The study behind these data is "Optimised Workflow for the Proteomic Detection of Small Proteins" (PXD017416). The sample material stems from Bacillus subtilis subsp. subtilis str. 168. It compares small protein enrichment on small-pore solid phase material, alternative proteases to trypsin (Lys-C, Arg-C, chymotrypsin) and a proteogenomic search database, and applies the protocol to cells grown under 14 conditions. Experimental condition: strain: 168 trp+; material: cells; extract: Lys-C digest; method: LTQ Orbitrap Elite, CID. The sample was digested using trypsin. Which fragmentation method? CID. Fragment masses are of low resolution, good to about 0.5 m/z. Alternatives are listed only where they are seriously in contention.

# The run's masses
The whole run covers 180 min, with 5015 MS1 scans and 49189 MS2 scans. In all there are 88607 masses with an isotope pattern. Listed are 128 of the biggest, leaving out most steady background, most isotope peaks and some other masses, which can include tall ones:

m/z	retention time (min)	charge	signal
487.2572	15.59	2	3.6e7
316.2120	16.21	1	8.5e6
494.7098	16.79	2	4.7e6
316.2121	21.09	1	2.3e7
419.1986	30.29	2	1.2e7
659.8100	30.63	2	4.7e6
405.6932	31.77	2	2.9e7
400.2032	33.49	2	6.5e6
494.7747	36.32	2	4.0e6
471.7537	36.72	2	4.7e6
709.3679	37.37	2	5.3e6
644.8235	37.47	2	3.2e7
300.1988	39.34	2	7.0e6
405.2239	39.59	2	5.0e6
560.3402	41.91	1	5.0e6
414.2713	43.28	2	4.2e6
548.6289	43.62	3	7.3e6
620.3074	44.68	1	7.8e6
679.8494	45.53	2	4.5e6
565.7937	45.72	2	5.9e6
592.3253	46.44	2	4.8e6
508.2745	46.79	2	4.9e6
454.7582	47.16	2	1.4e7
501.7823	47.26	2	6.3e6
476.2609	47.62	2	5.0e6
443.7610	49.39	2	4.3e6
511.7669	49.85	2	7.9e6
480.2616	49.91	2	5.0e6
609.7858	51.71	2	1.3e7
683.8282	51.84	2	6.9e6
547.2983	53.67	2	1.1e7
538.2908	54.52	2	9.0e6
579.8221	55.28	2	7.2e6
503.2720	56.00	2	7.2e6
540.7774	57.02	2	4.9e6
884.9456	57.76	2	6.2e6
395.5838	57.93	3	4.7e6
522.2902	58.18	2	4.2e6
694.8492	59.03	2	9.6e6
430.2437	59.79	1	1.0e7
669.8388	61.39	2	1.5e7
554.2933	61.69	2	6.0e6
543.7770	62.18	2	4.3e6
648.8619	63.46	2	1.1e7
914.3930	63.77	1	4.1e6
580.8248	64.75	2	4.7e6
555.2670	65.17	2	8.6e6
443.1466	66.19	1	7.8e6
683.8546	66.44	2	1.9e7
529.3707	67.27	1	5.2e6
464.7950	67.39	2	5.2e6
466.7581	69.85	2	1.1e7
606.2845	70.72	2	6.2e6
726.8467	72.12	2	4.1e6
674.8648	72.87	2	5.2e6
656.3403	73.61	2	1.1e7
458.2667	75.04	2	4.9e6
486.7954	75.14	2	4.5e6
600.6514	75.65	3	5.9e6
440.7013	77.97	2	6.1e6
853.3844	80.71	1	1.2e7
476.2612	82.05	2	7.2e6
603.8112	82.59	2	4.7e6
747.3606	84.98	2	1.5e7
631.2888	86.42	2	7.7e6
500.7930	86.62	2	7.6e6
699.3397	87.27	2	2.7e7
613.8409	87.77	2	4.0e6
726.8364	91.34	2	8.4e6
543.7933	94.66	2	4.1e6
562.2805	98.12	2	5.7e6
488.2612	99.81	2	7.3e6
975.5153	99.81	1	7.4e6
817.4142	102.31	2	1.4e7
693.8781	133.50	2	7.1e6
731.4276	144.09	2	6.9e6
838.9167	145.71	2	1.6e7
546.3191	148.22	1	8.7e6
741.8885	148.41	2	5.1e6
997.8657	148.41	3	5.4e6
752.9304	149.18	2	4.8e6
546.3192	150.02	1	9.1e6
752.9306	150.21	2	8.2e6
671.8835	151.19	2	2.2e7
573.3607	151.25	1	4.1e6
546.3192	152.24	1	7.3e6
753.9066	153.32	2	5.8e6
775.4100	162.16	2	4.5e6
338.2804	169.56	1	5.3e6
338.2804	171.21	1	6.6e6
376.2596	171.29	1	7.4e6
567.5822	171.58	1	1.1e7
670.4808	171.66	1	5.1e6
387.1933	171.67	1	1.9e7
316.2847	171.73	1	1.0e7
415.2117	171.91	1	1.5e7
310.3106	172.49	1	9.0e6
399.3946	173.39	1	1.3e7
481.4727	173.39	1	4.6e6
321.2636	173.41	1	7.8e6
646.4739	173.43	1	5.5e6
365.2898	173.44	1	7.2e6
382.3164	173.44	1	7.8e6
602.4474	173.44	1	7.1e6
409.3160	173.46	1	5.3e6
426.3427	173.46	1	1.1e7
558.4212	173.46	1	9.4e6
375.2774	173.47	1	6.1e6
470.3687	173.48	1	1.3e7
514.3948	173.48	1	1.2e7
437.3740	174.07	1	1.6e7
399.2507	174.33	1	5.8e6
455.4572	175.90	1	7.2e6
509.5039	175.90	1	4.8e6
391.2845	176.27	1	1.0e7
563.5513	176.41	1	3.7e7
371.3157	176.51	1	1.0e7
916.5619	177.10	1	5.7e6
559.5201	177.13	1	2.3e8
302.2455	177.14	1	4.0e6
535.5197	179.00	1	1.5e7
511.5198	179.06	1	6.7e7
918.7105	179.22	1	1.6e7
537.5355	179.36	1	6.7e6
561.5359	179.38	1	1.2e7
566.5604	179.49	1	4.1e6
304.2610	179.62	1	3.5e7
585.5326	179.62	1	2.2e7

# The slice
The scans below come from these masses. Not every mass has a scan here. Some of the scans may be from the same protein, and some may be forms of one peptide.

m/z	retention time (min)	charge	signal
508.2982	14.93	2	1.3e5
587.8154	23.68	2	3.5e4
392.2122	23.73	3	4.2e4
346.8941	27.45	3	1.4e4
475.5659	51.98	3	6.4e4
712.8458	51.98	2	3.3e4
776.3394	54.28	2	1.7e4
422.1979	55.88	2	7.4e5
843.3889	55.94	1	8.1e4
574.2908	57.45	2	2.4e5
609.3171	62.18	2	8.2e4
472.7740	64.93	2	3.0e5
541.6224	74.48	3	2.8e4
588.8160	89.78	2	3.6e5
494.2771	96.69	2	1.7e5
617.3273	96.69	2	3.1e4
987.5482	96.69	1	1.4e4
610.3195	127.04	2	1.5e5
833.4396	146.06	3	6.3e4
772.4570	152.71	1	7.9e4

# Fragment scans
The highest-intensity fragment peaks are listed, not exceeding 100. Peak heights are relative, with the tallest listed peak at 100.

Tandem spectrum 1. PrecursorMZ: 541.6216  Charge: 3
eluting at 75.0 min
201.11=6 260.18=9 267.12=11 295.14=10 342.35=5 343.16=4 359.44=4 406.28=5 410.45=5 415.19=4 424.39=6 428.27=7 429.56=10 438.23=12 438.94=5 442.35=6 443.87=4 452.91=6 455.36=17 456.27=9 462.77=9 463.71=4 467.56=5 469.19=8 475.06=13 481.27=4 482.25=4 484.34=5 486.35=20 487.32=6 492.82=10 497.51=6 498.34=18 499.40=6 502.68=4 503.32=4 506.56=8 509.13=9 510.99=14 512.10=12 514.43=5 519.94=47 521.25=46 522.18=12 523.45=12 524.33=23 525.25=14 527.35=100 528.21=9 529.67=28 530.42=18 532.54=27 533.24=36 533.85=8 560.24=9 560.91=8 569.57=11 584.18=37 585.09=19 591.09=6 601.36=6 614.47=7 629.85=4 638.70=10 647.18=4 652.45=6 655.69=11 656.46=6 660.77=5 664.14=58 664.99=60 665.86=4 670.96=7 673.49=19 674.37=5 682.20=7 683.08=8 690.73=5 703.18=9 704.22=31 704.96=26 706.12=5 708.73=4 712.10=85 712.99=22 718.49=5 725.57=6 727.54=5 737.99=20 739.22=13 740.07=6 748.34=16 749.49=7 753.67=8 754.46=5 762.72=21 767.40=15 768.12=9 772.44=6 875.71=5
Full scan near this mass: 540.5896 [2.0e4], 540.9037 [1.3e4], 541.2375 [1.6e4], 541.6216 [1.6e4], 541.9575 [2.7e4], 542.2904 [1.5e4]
Peak assignments: 260.18: y2 +IK; 486.35: y4 +PE; 601.36: y5 +D; 748.34: y6 +F; 638.70: y10^2+; 712.10: y11^2+ +F; 762.72: y12^2+ +T; 201.11: b2 +VT; 438.23: b7^2+; 569.57: b9^2+ +FD; 673.49: b11-H2O^2+; 475.06: y8^2+ or y11^3+; 487.32: y4 isotope; 749.49: y6 isotope
Proposed peptides:
- VTFK(carb)REAFDPEIK - 0.70
- something else - 0.30

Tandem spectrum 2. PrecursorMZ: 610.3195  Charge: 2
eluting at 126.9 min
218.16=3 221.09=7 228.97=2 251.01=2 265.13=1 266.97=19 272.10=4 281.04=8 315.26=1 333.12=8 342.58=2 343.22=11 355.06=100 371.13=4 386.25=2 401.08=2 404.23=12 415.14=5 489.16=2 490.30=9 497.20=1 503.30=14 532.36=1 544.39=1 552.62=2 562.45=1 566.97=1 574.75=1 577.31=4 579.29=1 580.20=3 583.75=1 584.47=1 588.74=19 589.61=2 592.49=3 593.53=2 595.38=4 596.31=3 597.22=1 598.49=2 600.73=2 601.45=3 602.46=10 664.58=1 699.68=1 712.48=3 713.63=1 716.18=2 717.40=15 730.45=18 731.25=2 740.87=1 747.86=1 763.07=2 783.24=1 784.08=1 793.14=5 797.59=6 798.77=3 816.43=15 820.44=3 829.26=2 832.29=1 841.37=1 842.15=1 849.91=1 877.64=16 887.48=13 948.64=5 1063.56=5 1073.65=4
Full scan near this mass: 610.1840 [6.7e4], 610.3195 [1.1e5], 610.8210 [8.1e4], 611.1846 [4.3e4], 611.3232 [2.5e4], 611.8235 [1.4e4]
Peak assignments: 218.16: y2 +AK; 333.12: y3 +D; 404.23: y4 +A; 503.30: y5 +V; 602.46: y6 +V; 730.45: y7 +Q; 877.64: y8 +F; 948.64: y9 +A; 1063.56: y10 +D; 272.10: b2 +(carb)-LD; 343.22: b3 +A; 490.30: b4 +F; 717.40: b6 +QV; 816.43: b7 +V; 887.48: b8 +A; 1073.65: b10 +DA; 712.48: y7-H2O; 713.63: y7-H2O isotope
Proposed peptides:
- (carb)-LDAFQVVADAK - 0.90

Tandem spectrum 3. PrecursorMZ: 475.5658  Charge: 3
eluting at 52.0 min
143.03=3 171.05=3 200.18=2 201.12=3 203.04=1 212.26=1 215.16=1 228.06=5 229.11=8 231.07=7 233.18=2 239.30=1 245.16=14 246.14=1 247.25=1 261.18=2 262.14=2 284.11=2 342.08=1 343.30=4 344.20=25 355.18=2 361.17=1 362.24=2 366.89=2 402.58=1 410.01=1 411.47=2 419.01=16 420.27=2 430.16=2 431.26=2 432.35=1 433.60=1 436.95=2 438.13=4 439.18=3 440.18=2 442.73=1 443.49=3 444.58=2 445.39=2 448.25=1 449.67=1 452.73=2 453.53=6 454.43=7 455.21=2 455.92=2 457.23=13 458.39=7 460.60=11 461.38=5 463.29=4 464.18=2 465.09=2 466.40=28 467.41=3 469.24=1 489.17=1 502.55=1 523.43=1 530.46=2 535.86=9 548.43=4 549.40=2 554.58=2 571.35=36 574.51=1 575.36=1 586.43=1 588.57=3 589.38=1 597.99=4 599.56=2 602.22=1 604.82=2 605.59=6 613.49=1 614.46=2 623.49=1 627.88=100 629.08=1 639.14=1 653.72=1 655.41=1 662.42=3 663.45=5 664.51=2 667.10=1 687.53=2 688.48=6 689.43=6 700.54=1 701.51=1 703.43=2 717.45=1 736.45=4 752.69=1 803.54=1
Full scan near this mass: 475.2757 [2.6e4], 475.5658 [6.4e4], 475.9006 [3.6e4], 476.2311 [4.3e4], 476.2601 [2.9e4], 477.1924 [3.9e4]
Peak assignments: 455.92: y8^2+; 535.86: y9^2+ +C(cam); 571.35: y10^2+ +A; 627.88: y11^2+ +I; 171.05: b2 +GI; 284.11: b3 +I; 344.20: b7^2+; 466.40: b9^2+ +DE; 457.23: b9-H2O^2+; 419.01: y11^3+ or y7-NH3^2+
Proposed peptides:
- GIIAC(cam)GDDEHLPK - 0.95

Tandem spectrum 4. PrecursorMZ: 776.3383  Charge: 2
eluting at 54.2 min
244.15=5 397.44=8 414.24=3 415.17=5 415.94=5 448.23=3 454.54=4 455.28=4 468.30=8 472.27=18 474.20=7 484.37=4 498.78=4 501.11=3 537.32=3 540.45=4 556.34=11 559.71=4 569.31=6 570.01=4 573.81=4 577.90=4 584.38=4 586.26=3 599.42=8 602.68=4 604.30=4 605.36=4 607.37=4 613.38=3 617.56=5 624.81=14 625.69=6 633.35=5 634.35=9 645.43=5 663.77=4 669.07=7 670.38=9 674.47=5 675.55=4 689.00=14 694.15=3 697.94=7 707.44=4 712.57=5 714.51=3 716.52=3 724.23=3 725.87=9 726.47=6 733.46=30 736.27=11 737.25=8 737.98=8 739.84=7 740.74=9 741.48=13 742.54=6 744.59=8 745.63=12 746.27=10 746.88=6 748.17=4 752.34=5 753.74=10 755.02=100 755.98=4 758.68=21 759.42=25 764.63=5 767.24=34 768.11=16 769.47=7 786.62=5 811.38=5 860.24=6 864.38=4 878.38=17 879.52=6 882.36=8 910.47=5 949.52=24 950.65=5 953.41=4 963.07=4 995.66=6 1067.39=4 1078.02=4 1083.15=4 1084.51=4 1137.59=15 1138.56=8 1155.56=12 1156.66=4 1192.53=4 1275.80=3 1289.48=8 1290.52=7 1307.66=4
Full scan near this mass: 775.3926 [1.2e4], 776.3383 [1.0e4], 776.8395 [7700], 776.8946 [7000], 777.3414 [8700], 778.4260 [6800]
Peak assignments: 468.30: y4; 599.42: y5 +M; 670.38: y6 +A; 741.48: y7 +A; 878.38: y8 +H; 949.52: y9 +A; 1137.59: y11 +GM; 415.17: b3 +(carb)-NEQ; 472.27: b4 +G; 811.38: b7 +MAH; 882.36: b8 +A; 953.41: b9 +A; 1084.51: b10 +M; 1155.56: b11 +A; 689.00: y13-H2O^2+; 455.28: b4-NH3; 586.26: b5-NH3; 864.38: b8-H2O; 1067.39: b10-NH3; 767.24: precursor-H2O^2+; 742.54: y7 isotope; 879.52: y8 isotope; 950.65: y9 isotope; 1138.56: y11 isotope; 1156.66: b11 isotope
Proposed peptides:
- (carb)-NEQGMAHAAMAYSK - 0.85
- something else - 0.15

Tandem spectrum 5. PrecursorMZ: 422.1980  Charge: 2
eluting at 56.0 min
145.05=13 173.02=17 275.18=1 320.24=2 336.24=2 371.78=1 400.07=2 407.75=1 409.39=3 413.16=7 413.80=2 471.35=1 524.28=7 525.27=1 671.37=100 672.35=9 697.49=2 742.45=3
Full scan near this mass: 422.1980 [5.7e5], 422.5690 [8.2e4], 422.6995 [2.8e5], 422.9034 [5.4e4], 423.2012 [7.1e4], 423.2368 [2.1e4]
Peak assignments: 409.39: y3 +FDK; 524.28: y4 +D; 671.37: y5 +F; 742.45: y6 +A; 173.02: b2 +TA; 320.24: b3 +F; 145.05: a2; 413.16: precursor-H2O^2+; 525.27: y4 isotope; 672.35: y5 isotope
Proposed peptides:
- TAFDFDK - 0.99

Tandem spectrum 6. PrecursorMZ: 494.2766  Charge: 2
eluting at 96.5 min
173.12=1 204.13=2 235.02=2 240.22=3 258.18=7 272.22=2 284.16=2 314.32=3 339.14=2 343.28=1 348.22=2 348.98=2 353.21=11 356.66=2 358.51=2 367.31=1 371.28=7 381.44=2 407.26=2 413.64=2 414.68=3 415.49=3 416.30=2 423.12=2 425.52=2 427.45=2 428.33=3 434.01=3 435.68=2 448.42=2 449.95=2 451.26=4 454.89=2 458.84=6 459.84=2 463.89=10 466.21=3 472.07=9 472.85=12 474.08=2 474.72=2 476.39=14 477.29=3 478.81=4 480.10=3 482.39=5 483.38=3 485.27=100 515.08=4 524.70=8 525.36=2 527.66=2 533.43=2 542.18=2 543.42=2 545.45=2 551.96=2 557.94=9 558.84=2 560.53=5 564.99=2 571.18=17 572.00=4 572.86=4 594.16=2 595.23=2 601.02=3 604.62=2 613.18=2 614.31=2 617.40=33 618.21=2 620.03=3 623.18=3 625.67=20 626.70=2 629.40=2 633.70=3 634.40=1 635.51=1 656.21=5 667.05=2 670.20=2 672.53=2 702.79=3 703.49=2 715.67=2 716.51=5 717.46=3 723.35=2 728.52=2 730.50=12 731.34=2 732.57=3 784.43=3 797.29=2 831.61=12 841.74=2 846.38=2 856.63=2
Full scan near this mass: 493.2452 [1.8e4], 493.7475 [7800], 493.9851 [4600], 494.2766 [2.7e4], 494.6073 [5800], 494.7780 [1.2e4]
Peak assignments: 204.13: y2 +GK; 617.40: y6; 730.50: y7 +I; 831.61: y8 +T; 258.18: b2 +(carb)-LT; 371.28: b3 +I; 784.43: b7; 240.22: b2-H2O; 353.21: b3-H2O; 485.27: precursor-H2O^2+; 618.21: y6 isotope; 731.34: y7 isotope
Proposed peptides:
- (carb)-LTIGDLQGK - 0.85
- something else - 0.15

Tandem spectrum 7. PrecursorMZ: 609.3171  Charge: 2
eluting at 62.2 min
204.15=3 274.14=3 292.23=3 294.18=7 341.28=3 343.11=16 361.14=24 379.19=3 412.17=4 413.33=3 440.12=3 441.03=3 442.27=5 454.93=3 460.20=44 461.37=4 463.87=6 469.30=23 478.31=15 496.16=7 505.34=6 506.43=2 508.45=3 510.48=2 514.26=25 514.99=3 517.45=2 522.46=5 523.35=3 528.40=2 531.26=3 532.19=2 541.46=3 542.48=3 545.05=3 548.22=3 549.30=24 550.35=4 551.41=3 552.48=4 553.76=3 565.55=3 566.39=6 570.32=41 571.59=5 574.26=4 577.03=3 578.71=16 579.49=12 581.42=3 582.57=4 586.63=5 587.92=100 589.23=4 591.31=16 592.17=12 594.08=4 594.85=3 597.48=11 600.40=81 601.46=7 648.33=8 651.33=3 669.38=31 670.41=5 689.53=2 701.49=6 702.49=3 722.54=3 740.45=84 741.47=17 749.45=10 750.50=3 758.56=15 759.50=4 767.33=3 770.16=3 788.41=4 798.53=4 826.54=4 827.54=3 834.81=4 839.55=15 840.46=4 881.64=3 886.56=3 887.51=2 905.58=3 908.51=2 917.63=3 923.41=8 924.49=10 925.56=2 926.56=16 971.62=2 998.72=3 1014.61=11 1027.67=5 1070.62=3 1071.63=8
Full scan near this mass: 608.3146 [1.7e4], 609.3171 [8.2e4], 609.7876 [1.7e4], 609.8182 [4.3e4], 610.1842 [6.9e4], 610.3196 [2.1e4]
Peak assignments: 204.15: y2 +GK; 341.28: y3 +H; 469.30: y5 +GA; 570.32: y6 +T; 669.38: y7 +V; 740.45: y8 +A; 839.55: y9 +V; 926.56: y10 +S; 1027.67: y11 +T; 514.26: y11^2+; 292.23: b2 +(carb)-FT; 379.19: b3 +S; 478.31: b4 +V; 549.30: b5 +A; 648.33: b6 +V; 749.45: b7 +T; 1014.61: b10 +GAH; 1071.63: b11 +G; 722.54: y8-H2O; 908.51: y10-H2O; 274.14: b2-H2O; 361.14: b3-H2O; 460.20: b4-H2O; 531.26: b5-H2O; 788.41: b8-H2O; 600.40: precursor-H2O^2+; 461.37: b4-H2O isotope; 550.35: b5 isotope; 670.41: y7 isotope; 741.47: y8 isotope; 750.50: b7 isotope; 840.46: y9 isotope
Proposed peptides:
- (carb)-FTSVAVTGAHGK - 0.85
- something else - 0.15

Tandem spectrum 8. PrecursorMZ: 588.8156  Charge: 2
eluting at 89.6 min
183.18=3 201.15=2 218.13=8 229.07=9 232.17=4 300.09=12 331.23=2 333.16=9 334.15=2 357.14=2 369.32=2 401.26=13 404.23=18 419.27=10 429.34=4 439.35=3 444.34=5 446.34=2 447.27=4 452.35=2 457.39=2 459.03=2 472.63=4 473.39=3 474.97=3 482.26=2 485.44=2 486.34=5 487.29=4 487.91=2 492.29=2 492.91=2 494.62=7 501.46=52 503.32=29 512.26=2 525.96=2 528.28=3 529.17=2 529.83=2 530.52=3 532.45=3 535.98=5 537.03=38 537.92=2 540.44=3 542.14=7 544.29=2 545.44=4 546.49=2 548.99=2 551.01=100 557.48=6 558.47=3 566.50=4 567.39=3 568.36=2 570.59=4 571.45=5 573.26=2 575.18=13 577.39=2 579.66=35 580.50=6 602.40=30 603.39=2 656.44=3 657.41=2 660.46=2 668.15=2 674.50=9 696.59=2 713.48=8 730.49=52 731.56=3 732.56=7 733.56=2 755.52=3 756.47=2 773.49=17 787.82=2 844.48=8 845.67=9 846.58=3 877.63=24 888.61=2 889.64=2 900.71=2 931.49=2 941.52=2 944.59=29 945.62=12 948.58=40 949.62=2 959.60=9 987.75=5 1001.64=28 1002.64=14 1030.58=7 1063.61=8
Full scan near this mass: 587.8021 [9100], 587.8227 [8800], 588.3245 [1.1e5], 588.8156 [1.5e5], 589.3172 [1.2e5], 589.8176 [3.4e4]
Relative to scan 2, this peptide measures about 43.01 Da lighter. Recurring here: that scan's y3, y4, y5, y6, y7, y8, y9 and y10. Shifted by that mass: that scan's b2 to 229.07, b3 to 300.09, b4 to 447.27, b6 to 674.50, b7 to 773.49.
Peak assignments: 218.13: y2 +AK; 333.16: y3 +D; 404.23: y4 +A; 503.32: y5 +V; 602.40: y6 +V; 730.49: y7 +Q; 877.63: y8 +F; 948.58: y9 +A; 1063.61: y10 +D; 229.07: b2 +LD; 300.09: b3 +A; 447.27: b4 +F; 575.18: b5 +Q; 674.50: b6 +V; 773.49: b7 +V; 844.48: b8 +A; 959.60: b9 +D; 1030.58: b10 +A; 486.34: y5-NH3; 713.48: y7-NH3; 429.34: b4-H2O; 656.44: b6-H2O; 755.52: b7-H2O; 419.27: a4; 579.66: precursor-H2O^2+; 603.39: y6 isotope; 731.56: y7 isotope; 949.62: y9 isotope
Proposed peptides:
- LDAFQVVADAK - 0.99

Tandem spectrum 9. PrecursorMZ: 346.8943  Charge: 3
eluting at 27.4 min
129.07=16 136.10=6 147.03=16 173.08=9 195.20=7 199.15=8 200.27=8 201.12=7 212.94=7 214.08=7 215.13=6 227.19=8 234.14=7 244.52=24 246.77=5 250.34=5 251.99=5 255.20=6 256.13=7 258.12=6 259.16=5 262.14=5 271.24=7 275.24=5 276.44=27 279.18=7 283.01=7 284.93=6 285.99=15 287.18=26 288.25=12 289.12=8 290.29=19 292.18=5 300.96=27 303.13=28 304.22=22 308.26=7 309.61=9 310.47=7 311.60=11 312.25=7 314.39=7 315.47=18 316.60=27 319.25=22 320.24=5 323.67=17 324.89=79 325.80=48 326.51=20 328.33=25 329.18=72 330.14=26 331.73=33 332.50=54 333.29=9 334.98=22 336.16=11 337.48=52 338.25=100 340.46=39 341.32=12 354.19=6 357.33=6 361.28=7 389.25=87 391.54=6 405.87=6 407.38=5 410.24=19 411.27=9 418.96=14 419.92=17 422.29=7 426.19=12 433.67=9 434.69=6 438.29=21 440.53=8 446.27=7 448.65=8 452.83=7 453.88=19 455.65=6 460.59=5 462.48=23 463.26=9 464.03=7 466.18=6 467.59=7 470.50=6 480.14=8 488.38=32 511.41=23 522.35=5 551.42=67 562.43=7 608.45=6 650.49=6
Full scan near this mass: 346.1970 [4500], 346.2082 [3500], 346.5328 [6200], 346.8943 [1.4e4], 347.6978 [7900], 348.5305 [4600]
Peak assignments: 147.03: y1 +K; 275.24: y3 +GA; 332.50: y4 +G; 389.25: y5 +G; 488.38: y6 +V; 438.29: b4; 551.42: b5 +L; 276.44: b5^2+; 650.49: b6 +V
Proposed peptides:
- KPVILVGGGAK - 0.99

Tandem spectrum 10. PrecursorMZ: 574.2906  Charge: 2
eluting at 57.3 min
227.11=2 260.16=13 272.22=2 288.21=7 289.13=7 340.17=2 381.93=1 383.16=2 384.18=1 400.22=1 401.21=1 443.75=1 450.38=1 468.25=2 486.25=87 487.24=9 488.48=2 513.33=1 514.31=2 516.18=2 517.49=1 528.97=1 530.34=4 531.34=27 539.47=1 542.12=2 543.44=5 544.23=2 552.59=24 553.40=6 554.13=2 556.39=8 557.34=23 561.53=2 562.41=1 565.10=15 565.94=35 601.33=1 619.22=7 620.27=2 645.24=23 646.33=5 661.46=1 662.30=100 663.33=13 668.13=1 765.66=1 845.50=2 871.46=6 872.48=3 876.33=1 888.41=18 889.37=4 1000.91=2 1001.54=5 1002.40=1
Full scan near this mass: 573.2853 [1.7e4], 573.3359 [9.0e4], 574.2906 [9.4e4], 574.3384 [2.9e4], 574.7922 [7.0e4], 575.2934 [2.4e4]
Peak assignments: 260.16: y2 +IK; 486.25: y4 +PE; 662.30: b5; 888.41: b7 +PE; 1001.54: b8 +I; 468.25: y4-H2O; 530.34: b4-NH3; 645.24: b5-NH3; 871.46: b7-NH3; 565.10: precursor-H2O^2+; 487.24: y4 isotope; 646.33: b5-NH3 isotope; 663.33: b5 isotope; 872.48: b7-NH3 isotope; 889.37: b7 isotope; 1002.40: b8 isotope
Proposed peptides:
- (carb)-REAFDPEIK - 0.80
- something else - 0.20

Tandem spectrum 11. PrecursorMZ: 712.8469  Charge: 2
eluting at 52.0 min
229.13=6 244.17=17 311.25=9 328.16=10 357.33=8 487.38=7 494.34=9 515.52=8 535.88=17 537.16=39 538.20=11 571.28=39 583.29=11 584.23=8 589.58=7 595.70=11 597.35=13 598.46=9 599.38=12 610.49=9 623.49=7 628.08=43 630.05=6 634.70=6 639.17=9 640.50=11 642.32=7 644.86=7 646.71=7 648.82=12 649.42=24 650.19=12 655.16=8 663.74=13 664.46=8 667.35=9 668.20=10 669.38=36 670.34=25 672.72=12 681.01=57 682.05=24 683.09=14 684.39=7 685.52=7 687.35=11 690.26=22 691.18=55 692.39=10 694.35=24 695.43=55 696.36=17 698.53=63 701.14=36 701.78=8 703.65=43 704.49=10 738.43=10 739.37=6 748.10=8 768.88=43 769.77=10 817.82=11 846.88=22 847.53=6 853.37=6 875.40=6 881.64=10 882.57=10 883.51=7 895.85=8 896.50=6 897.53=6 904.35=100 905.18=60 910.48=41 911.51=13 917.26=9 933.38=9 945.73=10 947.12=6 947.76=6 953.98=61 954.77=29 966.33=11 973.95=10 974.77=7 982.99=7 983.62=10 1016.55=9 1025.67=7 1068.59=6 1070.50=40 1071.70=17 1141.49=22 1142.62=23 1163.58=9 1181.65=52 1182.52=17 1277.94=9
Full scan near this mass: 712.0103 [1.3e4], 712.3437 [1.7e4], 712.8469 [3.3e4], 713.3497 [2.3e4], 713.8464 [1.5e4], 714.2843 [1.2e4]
The same neutral mass as scan 3, in a different charge state and at about the same time. The peaks in common include that scan's y9^2+, y10^2+ and y11^2+.
Peak assignments: 244.17: y2 +PK; 357.33: y3 +L; 494.34: y4 +H; 623.49: y5 +E; 738.43: y6 +D; 853.37: y7 +D; 910.48: y8 +G; 1070.50: y9 +C(cam); 535.88: y9^2+; 1141.49: y10 +A; 571.28: y10^2+; 628.08: y11^2+ +I; 684.39: y12^2+ +I; 515.52: b5; 687.35: b7 +GD; 1068.59: b10 +DEH; 1181.65: b11 +L; 669.38: b7-H2O; 1163.58: b11-H2O; 487.38: a5; 703.65: precursor-H2O^2+; 739.37: y6 isotope; 911.51: y8 isotope; 1071.70: y9 isotope; 1182.52: b11 isotope
Proposed peptides:
- GIIAC(cam)GDDEHLPK - 0.99

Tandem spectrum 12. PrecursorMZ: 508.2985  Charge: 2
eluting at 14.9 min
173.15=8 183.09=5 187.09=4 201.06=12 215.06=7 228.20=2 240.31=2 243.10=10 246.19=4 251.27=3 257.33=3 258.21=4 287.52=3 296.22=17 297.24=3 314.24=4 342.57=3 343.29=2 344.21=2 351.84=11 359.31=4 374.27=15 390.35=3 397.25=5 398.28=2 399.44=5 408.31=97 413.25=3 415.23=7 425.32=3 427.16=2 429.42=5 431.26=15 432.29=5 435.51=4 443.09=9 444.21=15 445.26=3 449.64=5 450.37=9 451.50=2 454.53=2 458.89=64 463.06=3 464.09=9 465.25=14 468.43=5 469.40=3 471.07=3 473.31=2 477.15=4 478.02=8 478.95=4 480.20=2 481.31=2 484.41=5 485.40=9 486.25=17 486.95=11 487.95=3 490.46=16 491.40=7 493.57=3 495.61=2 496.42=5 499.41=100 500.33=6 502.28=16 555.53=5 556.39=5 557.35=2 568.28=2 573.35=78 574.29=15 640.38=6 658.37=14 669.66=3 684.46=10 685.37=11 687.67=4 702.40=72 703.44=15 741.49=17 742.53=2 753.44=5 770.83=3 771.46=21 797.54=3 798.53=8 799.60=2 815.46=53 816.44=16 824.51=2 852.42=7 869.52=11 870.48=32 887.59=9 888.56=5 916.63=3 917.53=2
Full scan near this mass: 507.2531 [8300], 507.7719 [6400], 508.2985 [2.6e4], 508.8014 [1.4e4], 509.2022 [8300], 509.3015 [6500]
Peak assignments: 431.26: y3 +RQK; 502.28: y4 +A; 573.35: y5 +A; 702.40: y6 +E; 351.84: y6^2+; 815.46: y7 +I; 408.31: y7^2+; 458.89: y8^2+ +T; 201.06: b2 +VT; 314.24: b3 +I; 741.49: b7; 869.52: b8 +Q; 413.25: y3-H2O; 685.37: y6-NH3; 797.54: y7-H2O; 183.09: b2-H2O; 296.22: b3-H2O; 425.32: b4-H2O; 852.42: b8-NH3; 173.15: a2; 486.25: a5; 499.41: precursor-H2O^2+; 432.29: y3 isotope; 574.29: y5 isotope; 703.44: y6 isotope; 742.53: b7 isotope; 816.44: y7 isotope
Proposed peptides:
- VTIEAARQK - 0.99

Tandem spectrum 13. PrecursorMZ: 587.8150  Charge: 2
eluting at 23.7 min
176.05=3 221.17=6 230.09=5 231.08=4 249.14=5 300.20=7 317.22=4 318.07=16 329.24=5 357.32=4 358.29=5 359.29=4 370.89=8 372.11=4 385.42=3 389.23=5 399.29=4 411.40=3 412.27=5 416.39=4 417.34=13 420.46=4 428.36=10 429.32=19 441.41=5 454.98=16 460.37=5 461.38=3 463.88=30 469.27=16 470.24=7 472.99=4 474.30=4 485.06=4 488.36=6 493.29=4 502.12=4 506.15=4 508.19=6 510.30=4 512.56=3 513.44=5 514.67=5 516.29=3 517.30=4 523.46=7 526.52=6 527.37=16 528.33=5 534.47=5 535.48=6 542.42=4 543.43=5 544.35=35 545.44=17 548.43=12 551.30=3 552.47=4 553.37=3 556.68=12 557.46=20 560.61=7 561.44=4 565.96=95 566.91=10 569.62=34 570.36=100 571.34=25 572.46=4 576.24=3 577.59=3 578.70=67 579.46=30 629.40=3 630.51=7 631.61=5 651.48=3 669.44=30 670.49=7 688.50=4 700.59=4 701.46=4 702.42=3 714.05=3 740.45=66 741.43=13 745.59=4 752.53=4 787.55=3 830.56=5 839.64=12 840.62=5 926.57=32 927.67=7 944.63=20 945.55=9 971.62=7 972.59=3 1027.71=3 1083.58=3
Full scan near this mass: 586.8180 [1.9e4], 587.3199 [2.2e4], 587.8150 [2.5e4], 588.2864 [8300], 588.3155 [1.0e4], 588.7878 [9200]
Relative to scan 7, this peptide measures about 43.00 Da lighter. Recurring here: that scan's y5, y6, y7, y8, y9, y10 and y11. Moved by the same mass: that scan's b2 to 249.14, b10 to 971.62.
Peak assignments: 412.27: y4; 469.27: y5 +G; 570.36: y6 +T; 669.44: y7 +V; 740.45: y8 +A; 370.89: y8^2+; 839.64: y9 +V; 926.57: y10 +S; 463.88: y10^2+; 1027.71: y11 +T; 249.14: b2 +FT; 971.62: b10; 651.48: y7-H2O; 454.98: y10-H2O^2+; 318.07: b3-H2O; 417.34: b4-H2O; 488.36: b5-H2O; 688.50: b7-H2O; 221.17: a2; 578.70: precursor-H2O^2+; 571.34: y6 isotope; 670.49: y7 isotope; 741.43: y8 isotope; 840.62: y9 isotope; 927.67: y10 isotope; 972.59: b10 isotope
Proposed peptides:
- FTSVAVTGAHGK - 0.99

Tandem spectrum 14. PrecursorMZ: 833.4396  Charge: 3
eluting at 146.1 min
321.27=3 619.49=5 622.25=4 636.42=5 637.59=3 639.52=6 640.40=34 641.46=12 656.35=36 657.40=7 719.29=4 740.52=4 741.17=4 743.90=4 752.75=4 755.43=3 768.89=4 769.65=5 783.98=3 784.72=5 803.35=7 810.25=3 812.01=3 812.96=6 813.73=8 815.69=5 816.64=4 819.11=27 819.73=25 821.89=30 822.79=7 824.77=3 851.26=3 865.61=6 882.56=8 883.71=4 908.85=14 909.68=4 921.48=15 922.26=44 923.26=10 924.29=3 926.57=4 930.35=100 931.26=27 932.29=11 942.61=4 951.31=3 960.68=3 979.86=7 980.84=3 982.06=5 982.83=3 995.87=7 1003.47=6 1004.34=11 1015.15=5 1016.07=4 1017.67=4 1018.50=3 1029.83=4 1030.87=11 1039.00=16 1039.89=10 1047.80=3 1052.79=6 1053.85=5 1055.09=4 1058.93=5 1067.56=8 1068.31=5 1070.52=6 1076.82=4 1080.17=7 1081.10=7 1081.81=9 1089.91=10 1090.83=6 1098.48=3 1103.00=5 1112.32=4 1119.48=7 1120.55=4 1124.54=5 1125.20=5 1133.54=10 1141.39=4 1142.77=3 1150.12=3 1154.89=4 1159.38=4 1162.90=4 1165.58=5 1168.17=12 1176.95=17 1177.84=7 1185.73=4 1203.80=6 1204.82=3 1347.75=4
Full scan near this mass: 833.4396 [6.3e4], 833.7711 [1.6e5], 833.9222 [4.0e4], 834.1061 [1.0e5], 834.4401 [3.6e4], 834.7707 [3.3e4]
Peak assignments: 321.27: y3 +SSK; 640.40: y6 +FAT; 755.43: y7 +D; 922.26: y17^2+; 656.35: b6; 882.56: b8 +LI; 1165.58: b11 +IGI; 821.89: b15^2+; 930.35: b17^2+ +TD; 1039.00: b19^2+ +FA; 1089.91: b20^2+ +T; 1133.54: b21^2+ +S; 1176.95: b22^2+ +S; 641.46: y6 isotope; 657.40: b6 isotope; 883.71: b8 isotope
Proposed peptides:
- (carb)-AARQADLIIGIGTRYTDFATSSK - 0.70
- something else - 0.30

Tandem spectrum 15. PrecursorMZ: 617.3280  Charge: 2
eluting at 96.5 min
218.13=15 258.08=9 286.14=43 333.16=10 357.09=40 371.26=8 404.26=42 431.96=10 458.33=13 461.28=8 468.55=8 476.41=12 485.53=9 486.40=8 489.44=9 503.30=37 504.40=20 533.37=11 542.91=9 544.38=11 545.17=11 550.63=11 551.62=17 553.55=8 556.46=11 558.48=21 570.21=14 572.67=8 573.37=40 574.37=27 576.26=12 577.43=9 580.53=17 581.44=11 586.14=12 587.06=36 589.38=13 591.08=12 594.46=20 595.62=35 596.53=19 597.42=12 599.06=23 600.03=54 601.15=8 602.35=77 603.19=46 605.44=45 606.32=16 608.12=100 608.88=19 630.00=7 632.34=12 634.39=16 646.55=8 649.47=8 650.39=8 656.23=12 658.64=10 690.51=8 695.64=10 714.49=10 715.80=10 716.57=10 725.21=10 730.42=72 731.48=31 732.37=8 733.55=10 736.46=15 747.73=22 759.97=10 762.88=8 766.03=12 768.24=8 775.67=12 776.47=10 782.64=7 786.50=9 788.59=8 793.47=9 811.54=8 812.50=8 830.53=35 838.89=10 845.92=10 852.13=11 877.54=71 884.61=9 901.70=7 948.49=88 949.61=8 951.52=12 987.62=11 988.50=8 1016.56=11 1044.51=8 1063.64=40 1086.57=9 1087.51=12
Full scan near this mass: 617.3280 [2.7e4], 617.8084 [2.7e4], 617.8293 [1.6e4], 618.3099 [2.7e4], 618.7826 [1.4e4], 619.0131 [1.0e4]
Compared with scan 8, this peptide measures about 57.02 Da heavier. The peaks in common include that scan's y3, y4, y5, y6, y7, y8, y9 and y10. Shifted by that mass: scan 8's b2 to 286.14, b3 to 357.09, b5 to 632.34, b7 to 830.53, b8 to 901.70.
Peak assignments: 218.13: y2 +AK; 333.16: y3 +D; 404.26: y4 +A; 503.30: y5 +V; 602.35: y6 +V; 730.42: y7 +Q; 877.54: y8 +F; 948.49: y9 +A; 1063.64: y10 +D; 286.14: b2 +(cam)-LD; 357.09: b3 +A; 632.34: b5 +FQ; 830.53: b7 +VV; 901.70: b8 +A; 1016.56: b9 +D; 1087.51: b10 +A; 258.08: a2; 608.12: precursor-H2O^2+; 949.61: y9 isotope
Proposed peptides:
- (cam)-LDAFQVVADAK - 0.85
- something else - 0.15

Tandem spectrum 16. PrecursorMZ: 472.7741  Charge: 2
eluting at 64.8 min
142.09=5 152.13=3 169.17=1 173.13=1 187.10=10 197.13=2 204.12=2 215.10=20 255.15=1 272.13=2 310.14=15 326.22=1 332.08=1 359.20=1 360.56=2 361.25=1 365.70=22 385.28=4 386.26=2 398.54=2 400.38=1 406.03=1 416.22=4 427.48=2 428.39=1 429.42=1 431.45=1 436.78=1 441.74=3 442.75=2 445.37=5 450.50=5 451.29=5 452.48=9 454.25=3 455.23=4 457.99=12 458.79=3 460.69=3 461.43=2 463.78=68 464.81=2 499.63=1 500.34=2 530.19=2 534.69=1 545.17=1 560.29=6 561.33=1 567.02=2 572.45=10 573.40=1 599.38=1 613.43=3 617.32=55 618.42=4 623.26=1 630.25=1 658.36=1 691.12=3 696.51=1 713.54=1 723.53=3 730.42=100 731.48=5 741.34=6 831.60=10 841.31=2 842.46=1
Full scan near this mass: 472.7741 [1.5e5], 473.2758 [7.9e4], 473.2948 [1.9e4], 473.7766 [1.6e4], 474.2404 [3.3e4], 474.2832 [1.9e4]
Against scan 6, the neutral mass is about 43.00 Da lighter. Shared peaks include scan 6's y2, y6, y7 and y8. Shifted by that mass: that scan's b2 to 215.10, b7 to 741.34.
Peak assignments: 204.12: y2 +GK; 445.37: y4 +LQ; 560.29: y5 +D; 617.32: y6 +G; 730.42: y7 +I; 365.70: y7^2+; 831.60: y8 +T; 416.22: y8^2+; 215.10: b2 +LT; 385.28: b4 +IG; 613.43: b6 +DL; 741.34: b7 +Q; 310.14: b3-H2O; 723.53: b7-H2O; 187.10: a2 or y2-NH3; 463.78: precursor-H2O^2+; 386.26: b4 isotope; 561.33: y5 isotope; 618.42: y6 isotope; 731.48: y7 isotope
Proposed peptides:
- LTIGDLQGK - 0.99

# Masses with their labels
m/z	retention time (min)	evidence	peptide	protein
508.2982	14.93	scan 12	VTIEAARQK	murC
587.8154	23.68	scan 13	FTSVAVTGAHGK	murC
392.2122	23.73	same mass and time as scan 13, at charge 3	FTSVAVTGAHGK	murC
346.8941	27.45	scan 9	KPVILVGGGAK	iolD
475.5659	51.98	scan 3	GIIAC(cam)GDDEHLPK	murC
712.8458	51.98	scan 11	GIIAC(cam)GDDEHLPK	murC
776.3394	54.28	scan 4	(carb)-NEQGMAHAAMAYSK	iolD
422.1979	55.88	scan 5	TAFDFDK	iolD
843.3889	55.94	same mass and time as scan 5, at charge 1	TAFDFDK	iolD
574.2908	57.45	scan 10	(carb)-REAFDPEIK (uncertain)	iolD, if the peptide is right
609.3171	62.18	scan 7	(carb)-FTSVAVTGAHGK	murC
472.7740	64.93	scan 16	LTIGDLQGK	murC
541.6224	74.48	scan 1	VTFK(carb)REAFDPEIK (uncertain)	iolD, if the peptide is right
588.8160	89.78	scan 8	LDAFQVVADAK	iolD
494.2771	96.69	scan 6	(carb)-LTIGDLQGK	murC
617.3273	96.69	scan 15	(cam)-LDAFQVVADAK	iolD
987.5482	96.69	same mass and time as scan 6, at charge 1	(carb)-LTIGDLQGK	murC
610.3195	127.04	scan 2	(carb)-LDAFQVVADAK	iolD
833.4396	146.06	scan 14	(carb)-AARQADLIIGIGTRYTDFATSSK (uncertain)	iolD, if the peptide is right
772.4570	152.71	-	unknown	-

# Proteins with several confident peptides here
- Scans 2, 4, 5, 8, 9 and 15: 4 peptides of 3D-(3,5/4)-trihydroxycyclohexane-1,2-dione hydrolase (iolD, P42415). These scans cover residues 65-78, 232-242, 316-322 and 338-348 of its 637 residues. Scans 1, 10 and 14 may belong here too.
- Scans 3, 6, 7, 11, 12, 13 and 16: 4 peptides of UDP-N-acetylmuramate--L-alanine ligase (murC, P40778). These scans cover residues 101-112, 199-211, 322-330 and 381-389 of its 432 residues.